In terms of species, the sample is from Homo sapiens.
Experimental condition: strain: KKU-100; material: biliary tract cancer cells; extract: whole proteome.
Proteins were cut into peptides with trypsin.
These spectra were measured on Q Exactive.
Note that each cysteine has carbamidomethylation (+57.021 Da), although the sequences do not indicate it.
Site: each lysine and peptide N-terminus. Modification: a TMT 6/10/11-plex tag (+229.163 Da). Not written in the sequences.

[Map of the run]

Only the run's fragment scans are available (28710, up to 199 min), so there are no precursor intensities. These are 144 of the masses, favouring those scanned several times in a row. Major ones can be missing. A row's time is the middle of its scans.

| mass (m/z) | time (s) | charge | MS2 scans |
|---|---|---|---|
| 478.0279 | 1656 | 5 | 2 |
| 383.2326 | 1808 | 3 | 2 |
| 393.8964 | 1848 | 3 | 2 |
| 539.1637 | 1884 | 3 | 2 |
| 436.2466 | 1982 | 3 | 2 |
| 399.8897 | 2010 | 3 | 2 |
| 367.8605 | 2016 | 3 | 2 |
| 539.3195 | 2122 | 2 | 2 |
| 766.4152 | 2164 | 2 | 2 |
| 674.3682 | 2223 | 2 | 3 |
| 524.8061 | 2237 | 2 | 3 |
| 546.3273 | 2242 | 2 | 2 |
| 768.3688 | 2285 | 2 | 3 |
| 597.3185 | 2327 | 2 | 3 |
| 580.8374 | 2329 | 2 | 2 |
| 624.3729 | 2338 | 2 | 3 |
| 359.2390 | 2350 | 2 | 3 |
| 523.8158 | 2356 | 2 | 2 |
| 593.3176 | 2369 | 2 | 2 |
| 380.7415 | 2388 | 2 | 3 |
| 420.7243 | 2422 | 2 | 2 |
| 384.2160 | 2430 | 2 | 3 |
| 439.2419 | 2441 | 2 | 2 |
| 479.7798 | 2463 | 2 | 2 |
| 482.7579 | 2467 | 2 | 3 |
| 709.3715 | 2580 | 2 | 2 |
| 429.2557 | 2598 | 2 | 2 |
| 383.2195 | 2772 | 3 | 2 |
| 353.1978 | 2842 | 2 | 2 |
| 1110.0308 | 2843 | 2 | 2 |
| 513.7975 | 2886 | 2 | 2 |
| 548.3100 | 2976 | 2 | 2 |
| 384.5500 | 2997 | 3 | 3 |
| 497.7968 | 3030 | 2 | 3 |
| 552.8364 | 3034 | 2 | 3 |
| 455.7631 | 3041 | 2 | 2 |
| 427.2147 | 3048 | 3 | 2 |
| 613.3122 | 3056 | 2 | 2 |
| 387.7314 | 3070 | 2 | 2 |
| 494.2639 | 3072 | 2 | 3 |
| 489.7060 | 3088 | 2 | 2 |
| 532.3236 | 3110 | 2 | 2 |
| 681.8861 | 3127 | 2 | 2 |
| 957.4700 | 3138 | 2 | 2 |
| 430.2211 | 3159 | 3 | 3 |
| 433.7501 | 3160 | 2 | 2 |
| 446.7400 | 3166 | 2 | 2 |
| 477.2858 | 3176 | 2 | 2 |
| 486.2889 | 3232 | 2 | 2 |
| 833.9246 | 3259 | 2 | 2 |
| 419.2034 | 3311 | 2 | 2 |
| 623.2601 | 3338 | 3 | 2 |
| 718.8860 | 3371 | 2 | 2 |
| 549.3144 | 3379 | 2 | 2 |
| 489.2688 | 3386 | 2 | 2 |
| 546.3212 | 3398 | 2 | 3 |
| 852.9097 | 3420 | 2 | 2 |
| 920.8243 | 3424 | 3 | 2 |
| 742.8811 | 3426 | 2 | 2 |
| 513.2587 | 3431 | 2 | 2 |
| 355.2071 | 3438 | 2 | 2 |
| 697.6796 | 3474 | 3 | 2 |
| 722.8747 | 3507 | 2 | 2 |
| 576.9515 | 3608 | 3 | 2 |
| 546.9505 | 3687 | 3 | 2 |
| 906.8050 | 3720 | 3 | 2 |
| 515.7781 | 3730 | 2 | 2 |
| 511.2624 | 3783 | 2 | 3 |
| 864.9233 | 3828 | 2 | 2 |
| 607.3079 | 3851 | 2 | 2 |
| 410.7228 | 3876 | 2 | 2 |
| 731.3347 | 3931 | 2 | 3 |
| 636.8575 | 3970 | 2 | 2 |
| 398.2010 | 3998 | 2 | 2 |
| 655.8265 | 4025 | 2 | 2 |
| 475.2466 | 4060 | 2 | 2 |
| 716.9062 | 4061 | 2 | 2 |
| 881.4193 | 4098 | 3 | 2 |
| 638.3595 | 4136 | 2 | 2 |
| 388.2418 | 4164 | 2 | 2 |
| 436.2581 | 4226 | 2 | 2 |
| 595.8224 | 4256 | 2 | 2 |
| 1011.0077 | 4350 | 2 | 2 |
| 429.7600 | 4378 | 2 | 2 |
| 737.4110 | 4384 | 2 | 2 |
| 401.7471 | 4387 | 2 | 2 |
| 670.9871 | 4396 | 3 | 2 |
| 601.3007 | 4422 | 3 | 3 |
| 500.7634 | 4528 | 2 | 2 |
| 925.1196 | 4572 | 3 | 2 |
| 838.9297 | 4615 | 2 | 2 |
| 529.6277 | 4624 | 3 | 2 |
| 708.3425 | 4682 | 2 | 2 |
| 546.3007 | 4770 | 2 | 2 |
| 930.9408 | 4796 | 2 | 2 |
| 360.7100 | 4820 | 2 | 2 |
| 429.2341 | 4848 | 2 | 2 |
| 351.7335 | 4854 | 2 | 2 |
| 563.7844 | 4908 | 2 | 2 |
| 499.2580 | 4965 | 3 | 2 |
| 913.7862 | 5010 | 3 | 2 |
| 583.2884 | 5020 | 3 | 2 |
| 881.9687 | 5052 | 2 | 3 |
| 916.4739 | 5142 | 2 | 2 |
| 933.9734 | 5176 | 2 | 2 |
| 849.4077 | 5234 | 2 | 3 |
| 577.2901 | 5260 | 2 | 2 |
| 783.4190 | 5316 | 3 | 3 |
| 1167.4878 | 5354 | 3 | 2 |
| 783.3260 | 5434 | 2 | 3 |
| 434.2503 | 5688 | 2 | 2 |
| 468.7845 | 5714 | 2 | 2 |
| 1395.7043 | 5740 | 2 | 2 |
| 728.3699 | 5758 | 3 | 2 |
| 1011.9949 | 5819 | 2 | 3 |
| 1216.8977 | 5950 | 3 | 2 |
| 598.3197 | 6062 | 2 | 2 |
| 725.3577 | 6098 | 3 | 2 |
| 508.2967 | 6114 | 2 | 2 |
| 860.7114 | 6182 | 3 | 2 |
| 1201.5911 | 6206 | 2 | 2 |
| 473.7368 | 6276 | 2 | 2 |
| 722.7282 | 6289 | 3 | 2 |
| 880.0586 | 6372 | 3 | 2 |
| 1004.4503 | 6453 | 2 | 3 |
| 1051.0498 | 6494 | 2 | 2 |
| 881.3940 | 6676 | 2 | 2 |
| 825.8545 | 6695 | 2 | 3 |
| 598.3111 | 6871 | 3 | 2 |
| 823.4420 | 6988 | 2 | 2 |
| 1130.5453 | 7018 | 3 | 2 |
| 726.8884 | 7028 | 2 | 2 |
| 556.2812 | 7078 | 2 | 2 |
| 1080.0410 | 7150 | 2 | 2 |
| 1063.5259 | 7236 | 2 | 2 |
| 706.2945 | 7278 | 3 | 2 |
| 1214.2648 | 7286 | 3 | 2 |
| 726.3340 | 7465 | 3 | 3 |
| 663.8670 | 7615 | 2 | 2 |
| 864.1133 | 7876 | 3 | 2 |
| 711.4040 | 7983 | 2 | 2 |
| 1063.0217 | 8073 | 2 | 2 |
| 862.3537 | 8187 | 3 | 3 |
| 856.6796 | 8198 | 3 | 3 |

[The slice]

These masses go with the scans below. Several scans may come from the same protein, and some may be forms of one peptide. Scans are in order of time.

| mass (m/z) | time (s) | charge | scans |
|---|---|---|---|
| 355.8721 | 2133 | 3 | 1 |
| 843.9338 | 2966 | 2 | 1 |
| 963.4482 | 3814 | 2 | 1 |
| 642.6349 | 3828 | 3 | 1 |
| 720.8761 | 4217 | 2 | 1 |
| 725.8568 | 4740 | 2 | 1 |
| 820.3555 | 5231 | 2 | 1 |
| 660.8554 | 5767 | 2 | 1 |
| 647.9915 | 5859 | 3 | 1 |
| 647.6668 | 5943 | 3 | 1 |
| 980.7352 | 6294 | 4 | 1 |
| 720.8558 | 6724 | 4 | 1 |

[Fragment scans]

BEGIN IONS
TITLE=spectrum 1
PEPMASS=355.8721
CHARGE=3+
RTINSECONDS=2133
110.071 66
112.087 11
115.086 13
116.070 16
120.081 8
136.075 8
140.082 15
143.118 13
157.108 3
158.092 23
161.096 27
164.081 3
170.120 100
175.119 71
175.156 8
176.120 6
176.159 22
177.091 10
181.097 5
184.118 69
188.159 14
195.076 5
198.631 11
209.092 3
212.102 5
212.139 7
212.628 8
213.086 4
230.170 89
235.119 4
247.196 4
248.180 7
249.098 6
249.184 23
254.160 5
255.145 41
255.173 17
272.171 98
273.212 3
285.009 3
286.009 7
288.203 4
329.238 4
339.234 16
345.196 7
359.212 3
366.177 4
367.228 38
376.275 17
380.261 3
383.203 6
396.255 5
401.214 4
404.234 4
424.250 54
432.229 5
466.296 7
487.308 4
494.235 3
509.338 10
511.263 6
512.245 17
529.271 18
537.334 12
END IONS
Fragment assignments:
  175.119 y1
  272.171 y2
  401.214 y3
  529.271 y4
  367.228 b1
  184.118 b1 2+
  424.250 b2
  212.628 b2 2+
  537.334 b3
  157.108 y1-H2O
  158.092 y1-NH3
  254.160 y2-H2O
  255.145 y2-NH3
  383.203 y3-H2O
  511.263 y4-H2O
  512.245 y4-NH3
  339.234 a1
  396.255 a2
  509.338 a3
  110.071 imm H
  112.087 imm R-NH3
  230.170 whole tag
  176.120 y1 iso1
Interpretation: HGLQEPR
Confidence: 99%
Protein: Nuclear receptor subfamily 4immunitygroup A member 1 (NR4A1, P22736)

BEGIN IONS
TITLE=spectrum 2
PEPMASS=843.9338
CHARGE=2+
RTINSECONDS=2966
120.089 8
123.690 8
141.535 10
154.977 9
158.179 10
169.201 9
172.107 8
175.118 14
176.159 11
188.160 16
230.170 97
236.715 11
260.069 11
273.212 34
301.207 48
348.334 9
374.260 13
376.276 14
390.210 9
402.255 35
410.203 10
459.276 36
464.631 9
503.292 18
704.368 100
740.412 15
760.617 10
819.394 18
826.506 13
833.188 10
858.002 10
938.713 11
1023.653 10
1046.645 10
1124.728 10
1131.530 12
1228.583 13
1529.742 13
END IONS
Fragment assignments:
  175.118 y1
  390.210 y4
  503.292 y5
  704.368 y7
  819.394 y8
  410.203 y8 2+
  1131.530 y11
  1228.583 y12
  301.207 b1
  402.255 b2
  459.276 b3
  740.412 b6
  273.212 a1
  374.260 a2
  230.170 whole tag
Interpretation: ATGPPSQN[Deamidated]SNIGTGR
Confidence: 95%
Next best: ATGPPSQNSN[Deamidated]IGTGR [5%]
The fragments leave the site open.
Protein: G patch domain-containing protein 8 (GPATCH8, Q9UKJ3)

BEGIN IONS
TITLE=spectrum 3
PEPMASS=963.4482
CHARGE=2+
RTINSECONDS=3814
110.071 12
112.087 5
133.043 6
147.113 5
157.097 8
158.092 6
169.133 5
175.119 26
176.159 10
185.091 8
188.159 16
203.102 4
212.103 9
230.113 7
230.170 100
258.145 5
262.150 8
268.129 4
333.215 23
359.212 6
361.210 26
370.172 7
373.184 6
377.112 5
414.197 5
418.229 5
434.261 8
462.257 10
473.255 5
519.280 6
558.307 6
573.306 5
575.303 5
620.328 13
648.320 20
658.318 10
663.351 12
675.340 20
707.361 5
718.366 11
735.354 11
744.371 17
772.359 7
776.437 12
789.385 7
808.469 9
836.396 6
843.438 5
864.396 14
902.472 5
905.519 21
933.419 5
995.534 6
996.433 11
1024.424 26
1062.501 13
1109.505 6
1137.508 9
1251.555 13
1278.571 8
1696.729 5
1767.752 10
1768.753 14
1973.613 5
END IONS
Fragment assignments:
  175.119 y1
  262.150 y2
  675.340 y6
  789.385 y7
  902.472 y8
  1062.501 y9
  1278.571 y11
  361.210 b1
  462.257 b2
  519.280 b3
  648.320 b4
  735.354 b5
  864.396 b6
  1024.424 b7
  1137.508 b8
  1251.555 b9
  158.092 y1-NH3
  373.184 y3-NH3
  658.318 y6-NH3
  772.359 y7-NH3
  333.215 a1
  434.261 a2
  620.328 a4
  707.361 a5
  836.396 a6
  996.433 a7
  157.097 int PS-CO
  185.091 int PS
  212.103 int NP
  230.113 int TQ
  377.112 int SEC
  414.197 int PSTQ
  112.087 imm R-NH3
  133.043 imm C(cam)
  230.170 whole tag
Interpretation: MTGESECLNPSTQSR
Confidence: 99%
Protein: STE20-like serine/threonine-protein kinase (SLK, Q9H2G2)

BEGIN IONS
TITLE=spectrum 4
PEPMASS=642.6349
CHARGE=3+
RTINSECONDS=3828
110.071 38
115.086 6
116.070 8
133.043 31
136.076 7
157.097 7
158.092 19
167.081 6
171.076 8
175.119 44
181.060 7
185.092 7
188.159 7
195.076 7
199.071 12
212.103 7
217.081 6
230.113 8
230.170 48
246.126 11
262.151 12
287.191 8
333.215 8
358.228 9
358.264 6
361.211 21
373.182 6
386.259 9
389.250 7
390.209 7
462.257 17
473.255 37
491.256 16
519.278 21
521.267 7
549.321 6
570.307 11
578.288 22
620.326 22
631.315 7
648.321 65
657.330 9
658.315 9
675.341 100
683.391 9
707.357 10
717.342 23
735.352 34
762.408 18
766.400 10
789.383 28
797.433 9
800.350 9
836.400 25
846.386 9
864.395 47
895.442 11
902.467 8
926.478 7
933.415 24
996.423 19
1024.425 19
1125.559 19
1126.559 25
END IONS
The same neutral mass as scan 3, in a different charge state and at about the same time. The peaks in common include that scan's b5, b6, b7, y1, y2, y6, y7 and y8.
Fragment assignments:
  175.119 y1
  262.151 y2
  390.209 y3
  491.256 y4
  578.288 y5
  675.341 y6
  789.383 y7
  902.467 y8
  361.211 b1
  462.257 b2
  519.278 b3
  648.321 b4
  735.352 b5
  864.395 b6
  1024.425 b7
  158.092 y1-NH3
  373.182 y3-NH3
  657.330 y6-H2O
  658.315 y6-NH3
  717.342 b5-H2O
  846.386 b6-H2O
  333.215 a1
  620.326 a4
  707.357 a5
  836.400 a6
  157.097 int PS-CO
  167.081 int PS-H2O
  185.092 int PS
  199.071 int ES-H2O
  212.103 int NP
  217.081 int ES
  230.113 int TQ
  133.043 imm C(cam)
  230.170 whole tag
Interpretation: MTGESECLNPSTQSR
Confidence: 99%
Protein: STE20-like serine/threonine-protein kinase (SLK, Q9H2G2)

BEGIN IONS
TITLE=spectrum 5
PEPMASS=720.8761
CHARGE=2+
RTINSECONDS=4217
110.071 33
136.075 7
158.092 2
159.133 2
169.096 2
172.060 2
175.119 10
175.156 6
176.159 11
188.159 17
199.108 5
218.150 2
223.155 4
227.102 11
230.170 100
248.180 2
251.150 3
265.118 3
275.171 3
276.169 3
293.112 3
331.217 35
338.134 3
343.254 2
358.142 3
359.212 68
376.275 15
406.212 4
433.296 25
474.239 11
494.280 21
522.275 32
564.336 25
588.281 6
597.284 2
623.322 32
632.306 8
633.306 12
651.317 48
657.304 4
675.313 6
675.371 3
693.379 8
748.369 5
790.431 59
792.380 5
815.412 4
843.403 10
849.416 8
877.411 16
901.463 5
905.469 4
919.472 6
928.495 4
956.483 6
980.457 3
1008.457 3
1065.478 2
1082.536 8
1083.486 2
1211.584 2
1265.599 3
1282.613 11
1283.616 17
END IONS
Fragment assignments:
  376.275 y1
  433.296 y2
  564.336 y3
  693.379 y4
  790.431 y5
  919.472 y6
  1082.536 y7
  359.212 b1
  522.275 b2
  651.317 b3
  748.369 b4
  877.411 b5
  1008.457 b6
  1065.478 b7
  675.371 y4-H2O
  901.463 y6-H2O
  633.306 b3-H2O
  331.217 a1
  494.280 a2
  623.322 a3
  849.416 a5
  980.457 a6
  199.108 int EP-CO
  227.102 int EP
  265.118 int YE-CO
  293.112 int YE
  358.142 int PEM
  136.075 imm Y
  230.170 whole tag
Interpretation: EYEPEMGK
Confidence: 99%
Protein: Sarcoplasmic/endoplasmic reticulum calcium ATPase 2 (ATP2A2, P16615) (or a close relative)

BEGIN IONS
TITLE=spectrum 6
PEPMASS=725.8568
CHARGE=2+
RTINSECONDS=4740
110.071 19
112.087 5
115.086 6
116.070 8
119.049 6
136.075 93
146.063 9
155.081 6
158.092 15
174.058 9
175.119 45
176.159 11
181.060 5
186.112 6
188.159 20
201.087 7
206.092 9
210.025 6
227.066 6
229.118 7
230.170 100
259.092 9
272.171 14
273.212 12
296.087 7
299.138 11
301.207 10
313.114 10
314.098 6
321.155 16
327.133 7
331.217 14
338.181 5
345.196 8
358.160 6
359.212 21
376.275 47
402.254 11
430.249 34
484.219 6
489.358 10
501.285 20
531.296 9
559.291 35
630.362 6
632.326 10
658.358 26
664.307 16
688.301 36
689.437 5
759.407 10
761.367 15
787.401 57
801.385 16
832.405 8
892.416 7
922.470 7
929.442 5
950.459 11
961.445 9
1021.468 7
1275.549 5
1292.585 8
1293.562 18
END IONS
Fragment assignments:
  175.119 y1
  338.181 y2
  664.307 y4
  892.416 y6
  1021.468 y7
  301.207 b1
  430.249 b2
  559.291 b3
  658.358 b4
  787.401 b5
  950.459 b6
  158.092 y1-NH3
  321.155 y2-NH3
  484.219 y3-NH3
  273.212 a1
  402.254 a2
  531.296 a3
  630.362 a4
  759.407 a5
  922.470 a6
  229.118 int EV
  259.092 int EE
  299.138 int YY-CO
  327.133 int YY
  358.160 int EEV
  112.087 imm R-NH3
  136.075 imm Y
  230.170 whole tag
Interpretation: AEEVEYYYR
Confidence: 99%
Protein: Kinesin light chain 2 (KLC2, Q9H0B6)
Looks chimeric with: EAAMEAEIK [z=2] - y1 376.275, y2 489.358, b3 501.285, b4 632.326, y4 689.437, b5 761.367, b6 832.405, b7 961.445

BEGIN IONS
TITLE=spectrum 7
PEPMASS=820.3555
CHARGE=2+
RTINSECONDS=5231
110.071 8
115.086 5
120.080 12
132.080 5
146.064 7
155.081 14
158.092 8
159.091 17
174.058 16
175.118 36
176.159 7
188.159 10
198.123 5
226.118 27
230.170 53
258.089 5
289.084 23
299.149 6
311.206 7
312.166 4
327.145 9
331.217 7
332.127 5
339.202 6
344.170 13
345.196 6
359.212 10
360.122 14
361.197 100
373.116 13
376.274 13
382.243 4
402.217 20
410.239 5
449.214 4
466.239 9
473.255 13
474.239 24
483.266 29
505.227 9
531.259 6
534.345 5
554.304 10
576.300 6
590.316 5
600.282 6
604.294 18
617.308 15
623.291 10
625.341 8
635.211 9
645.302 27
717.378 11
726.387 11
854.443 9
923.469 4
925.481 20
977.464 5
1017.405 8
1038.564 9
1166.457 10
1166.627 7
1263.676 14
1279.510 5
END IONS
Fragment assignments:
  175.118 y1
  361.197 y2
  623.291 y4
  1166.457 y9
  359.212 b1
  474.239 b2
  531.259 b3
  645.302 b4
  1017.405 b7
  1279.510 b9
  158.092 y1-NH3
  344.170 y2-NH3
  331.217 a1
  617.308 a4
  373.116 int PCD
  635.211 int PCDFD
  120.080 imm F
  159.091 imm W
  230.170 whole tag
Interpretation: EDGNPCDFDWR
Confidence: 99%
Protein: Thioredoxin-related transmembrane protein 2 (TMX2, Q9Y320)

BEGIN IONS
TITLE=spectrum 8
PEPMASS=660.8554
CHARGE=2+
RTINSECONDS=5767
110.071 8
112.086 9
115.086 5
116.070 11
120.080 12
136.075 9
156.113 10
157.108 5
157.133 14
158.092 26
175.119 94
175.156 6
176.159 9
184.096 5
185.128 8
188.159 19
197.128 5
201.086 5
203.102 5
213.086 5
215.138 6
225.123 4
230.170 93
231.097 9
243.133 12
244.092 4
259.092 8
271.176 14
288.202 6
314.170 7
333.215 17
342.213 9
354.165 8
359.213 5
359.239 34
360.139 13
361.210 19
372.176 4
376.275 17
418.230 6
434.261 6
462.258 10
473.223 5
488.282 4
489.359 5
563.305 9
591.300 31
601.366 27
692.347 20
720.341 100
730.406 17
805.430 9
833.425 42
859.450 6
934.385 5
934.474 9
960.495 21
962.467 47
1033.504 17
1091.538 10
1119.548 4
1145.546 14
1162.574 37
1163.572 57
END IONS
Fragment assignments:
  175.119 y1
  288.202 y2
  359.239 y3
  488.282 y4
  601.366 y5
  730.406 y6
  859.450 y7
  960.495 y8
  361.210 b1
  462.258 b2
  591.300 b3
  720.341 b4
  833.425 b5
  962.467 b6
  1033.504 b7
  157.108 y1-H2O
  158.092 y1-NH3
  271.176 y2-NH3
  342.213 y3-NH3
  333.215 a1
  434.261 a2
  563.305 a3
  692.347 a4
  805.430 a5
  934.474 a6
  157.133 int AL-CO
  185.128 int AL
  201.086 int EA
  203.102 int TE-CO
  213.086 int TE-H2O
  215.138 int EL-CO
  225.123 int EL-H2O
  231.097 int TE
  243.133 int EL
  259.092 int EE
  314.170 int LEA
  354.165 int EEL-H2O
  360.139 int TEE
  372.176 int EEL
  473.223 int TEEL
  112.086 imm R-NH3
  230.170 whole tag
Interpretation: MTEELEALR
Confidence: 99%
Protein: Serine/threonine-protein kinase MRCK alpha (CDC42BPA, Q5VT25) (or a close relative)

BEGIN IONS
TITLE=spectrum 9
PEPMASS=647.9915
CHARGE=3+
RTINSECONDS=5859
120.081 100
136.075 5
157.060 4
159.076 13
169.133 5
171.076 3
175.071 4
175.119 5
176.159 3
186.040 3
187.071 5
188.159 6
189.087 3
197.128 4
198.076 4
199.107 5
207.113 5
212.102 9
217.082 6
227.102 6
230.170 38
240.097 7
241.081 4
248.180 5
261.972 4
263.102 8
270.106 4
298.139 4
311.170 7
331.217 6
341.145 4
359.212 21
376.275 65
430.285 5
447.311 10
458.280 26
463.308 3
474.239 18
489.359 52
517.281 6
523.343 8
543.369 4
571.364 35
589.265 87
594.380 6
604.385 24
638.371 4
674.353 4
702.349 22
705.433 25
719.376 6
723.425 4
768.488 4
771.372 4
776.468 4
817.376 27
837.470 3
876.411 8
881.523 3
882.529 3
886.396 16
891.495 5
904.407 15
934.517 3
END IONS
Fragment assignments:
  376.275 y1
  489.359 y2
  604.385 y3
  705.433 y4
  776.468 y5
  891.495 y6
  359.212 b1
  474.239 b2
  589.265 b3
  702.349 b4
  817.376 b5
  904.407 b6
  886.396 b6-H2O
  331.217 a1
  674.353 a4
  876.411 a6
  159.076 int N[Deamidated]A-CO
  187.071 int N[Deamidated]A
  189.087 int TD-CO
  217.082 int TD
  263.102 int FN[Deamidated]
  120.081 imm F
  230.170 whole tag
Interpretation: EDDLN[Deamidated]SFN[Deamidated]ATDLK
Confidence: 99%
Protein: Leukotriene A-4 hydrolase (LTA4H, P09960)

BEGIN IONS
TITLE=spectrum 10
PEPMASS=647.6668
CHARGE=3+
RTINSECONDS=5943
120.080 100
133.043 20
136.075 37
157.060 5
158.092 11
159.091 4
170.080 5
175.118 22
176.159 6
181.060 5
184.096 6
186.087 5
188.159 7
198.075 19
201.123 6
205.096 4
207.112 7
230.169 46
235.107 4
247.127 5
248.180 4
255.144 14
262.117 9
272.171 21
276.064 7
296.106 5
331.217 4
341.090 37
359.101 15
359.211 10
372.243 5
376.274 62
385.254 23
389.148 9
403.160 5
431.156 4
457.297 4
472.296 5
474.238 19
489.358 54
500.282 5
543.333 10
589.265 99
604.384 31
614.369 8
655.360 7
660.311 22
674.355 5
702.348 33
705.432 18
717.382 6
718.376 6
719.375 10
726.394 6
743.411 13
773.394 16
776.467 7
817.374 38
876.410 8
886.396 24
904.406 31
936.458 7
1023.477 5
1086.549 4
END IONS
Against scan 9, the neutral mass is about 0.97 Da lighter. Recurring here: scan 9's b4, b5, b6, y1, y2, y3, y4 and y5.
Fragment assignments:
  376.274 y1
  489.358 y2
  604.384 y3
  705.432 y4
  776.467 y5
  359.211 b1
  474.238 b2
  589.265 b3
  702.348 b4
  817.374 b5
  904.406 b6
  886.396 b6-H2O
  331.217 a1
  674.355 a4
  876.410 a6
  158.092 int NA-CO
  186.087 int NA
  207.112 int SF-CO
  235.107 int SF
  262.117 int FN
  120.080 imm F
  230.169 whole tag
Interpretation: EDDLN[Deamidated]SFNATDLK
Confidence: 99%
Protein: Leukotriene A-4 hydrolase (LTA4H, P09960)

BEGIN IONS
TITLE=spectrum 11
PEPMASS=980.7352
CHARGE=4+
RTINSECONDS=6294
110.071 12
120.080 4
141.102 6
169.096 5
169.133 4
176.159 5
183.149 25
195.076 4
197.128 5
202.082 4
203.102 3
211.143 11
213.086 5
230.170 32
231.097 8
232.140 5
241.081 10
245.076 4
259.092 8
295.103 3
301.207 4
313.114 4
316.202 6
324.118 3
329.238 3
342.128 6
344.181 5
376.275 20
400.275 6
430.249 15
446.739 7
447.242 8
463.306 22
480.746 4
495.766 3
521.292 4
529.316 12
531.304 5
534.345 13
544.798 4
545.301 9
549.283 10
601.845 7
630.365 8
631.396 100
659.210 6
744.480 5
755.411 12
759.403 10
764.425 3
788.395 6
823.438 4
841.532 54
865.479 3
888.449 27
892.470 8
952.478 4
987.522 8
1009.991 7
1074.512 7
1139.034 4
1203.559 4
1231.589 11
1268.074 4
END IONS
Fragment assignments:
  376.275 y1
  463.306 y2
  534.345 y3
  631.396 y4
  316.202 y4 2+
  744.480 y5
  841.532 y6
  301.207 b1
  430.249 b2
  529.316 b3
  630.365 b4
  759.403 b5
  888.449 b6
  987.522 b7
  1231.589 b9
  823.438 b11 2+
  952.478 b13 2+
  1009.991 b14 2+
  1074.512 b15 2+
  1139.034 b16 2+
  1203.559 b17 2+
  1268.074 b18 2+
  141.102 int PA-CO
  169.096 int PA
  183.149 int LP-CO
  202.082 int NS
  203.102 int TE-CO
  211.143 int LP
  213.086 int TE-H2O
  231.097 int TE
  241.081 int EE-H2O
  245.076 int ED
  259.092 int EE
  230.170 whole tag
Interpretation: AEVTEEVEDGKEEDEEEETENSLPIPASK
Confidence: 99%
Protein: STE20-like serine/threonine-protein kinase (SLK, Q9H2G2)

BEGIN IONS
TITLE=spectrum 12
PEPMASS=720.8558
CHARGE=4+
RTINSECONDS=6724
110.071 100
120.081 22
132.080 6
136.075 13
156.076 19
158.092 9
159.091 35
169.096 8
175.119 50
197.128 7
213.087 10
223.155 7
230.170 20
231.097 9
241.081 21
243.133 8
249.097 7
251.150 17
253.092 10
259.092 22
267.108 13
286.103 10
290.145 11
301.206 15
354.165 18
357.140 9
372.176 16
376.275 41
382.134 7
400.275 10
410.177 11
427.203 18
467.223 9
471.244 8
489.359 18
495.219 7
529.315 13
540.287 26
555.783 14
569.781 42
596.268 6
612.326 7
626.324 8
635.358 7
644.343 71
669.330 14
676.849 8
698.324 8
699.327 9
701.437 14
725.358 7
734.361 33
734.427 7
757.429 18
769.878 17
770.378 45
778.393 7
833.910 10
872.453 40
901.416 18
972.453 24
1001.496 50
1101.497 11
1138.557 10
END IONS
Fragment assignments:
  175.119 y1
  290.145 y2
  427.203 y3
  540.287 y4
  669.330 y5
  770.378 y6
  901.416 y7
  972.453 y8
  1101.497 y9
  301.206 b1
  400.275 b2
  529.315 b3
  644.343 b4
  757.429 b5
  872.453 b6
  1001.496 b7
  1138.557 b8
  569.781 b8 2+
  626.324 b9 2+
  676.849 b10 2+
  734.361 b11 2+
  769.878 b12 2+
  833.910 b13 2+
  158.092 y1-NH3
  410.177 y3-NH3
  725.358 b11-H2O 2+
  213.087 int TE-H2O
  223.155 int HI-CO
  231.097 int TE
  243.133 int LE
  249.097 int EH-H2O
  251.150 int HI
  253.092 int HD
  267.108 int EH
  382.134 int N[Deamidated]EH
  467.223 int HITD
  495.219 int IN[Deamidated]EH
  110.071 imm H
  230.170 whole tag
Interpretation: AVEDIN[Deamidated]EHITDAQLEAMTELHDR
Confidence: 99%
Protein: STE20-like serine/threonine-protein kinase (SLK, Q9H2G2)

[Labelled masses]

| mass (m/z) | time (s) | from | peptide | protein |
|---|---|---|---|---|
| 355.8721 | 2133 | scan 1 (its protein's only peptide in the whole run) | HGLQEPR | NR4A1 (rests on one peptide) |
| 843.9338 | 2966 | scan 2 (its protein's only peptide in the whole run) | ATGPPSQN[Deamidated]SNIGTGR (site uncertain) | GPATCH8 (rests on one peptide) |
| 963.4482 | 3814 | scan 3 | MTGESECLNPSTQSR | SLK |
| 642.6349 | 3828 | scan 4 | MTGESECLNPSTQSR | SLK |
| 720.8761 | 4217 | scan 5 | EYEPEMGK | ATP2A2 (or a close relative) |
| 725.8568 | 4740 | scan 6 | AEEVEYYYR | KLC2 |
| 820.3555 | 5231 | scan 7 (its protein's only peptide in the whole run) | EDGNPCDFDWR | TMX2 (rests on one peptide) |
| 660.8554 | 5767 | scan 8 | MTEELEALR | CDC42BPA (or a close relative) |
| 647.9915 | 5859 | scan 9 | EDDLN[Deamidated]SFN[Deamidated]ATDLK | LTA4H |
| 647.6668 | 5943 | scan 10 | EDDLN[Deamidated]SFNATDLK | LTA4H |
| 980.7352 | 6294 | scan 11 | AEVTEEVEDGKEEDEEEETENSLPIPASK | SLK |
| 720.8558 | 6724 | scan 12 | AVEDIN[Deamidated]EHITDAQLEAMTELHDR | SLK |

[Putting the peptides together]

- Scans 3, 4, 11 and 12: 3 peptides of STE20-like serine/threonine-protein kinase (SLK, Q9H2G2). These scans cover residues 309-337, 393-415 and 1206-1220 of its 1235 residues.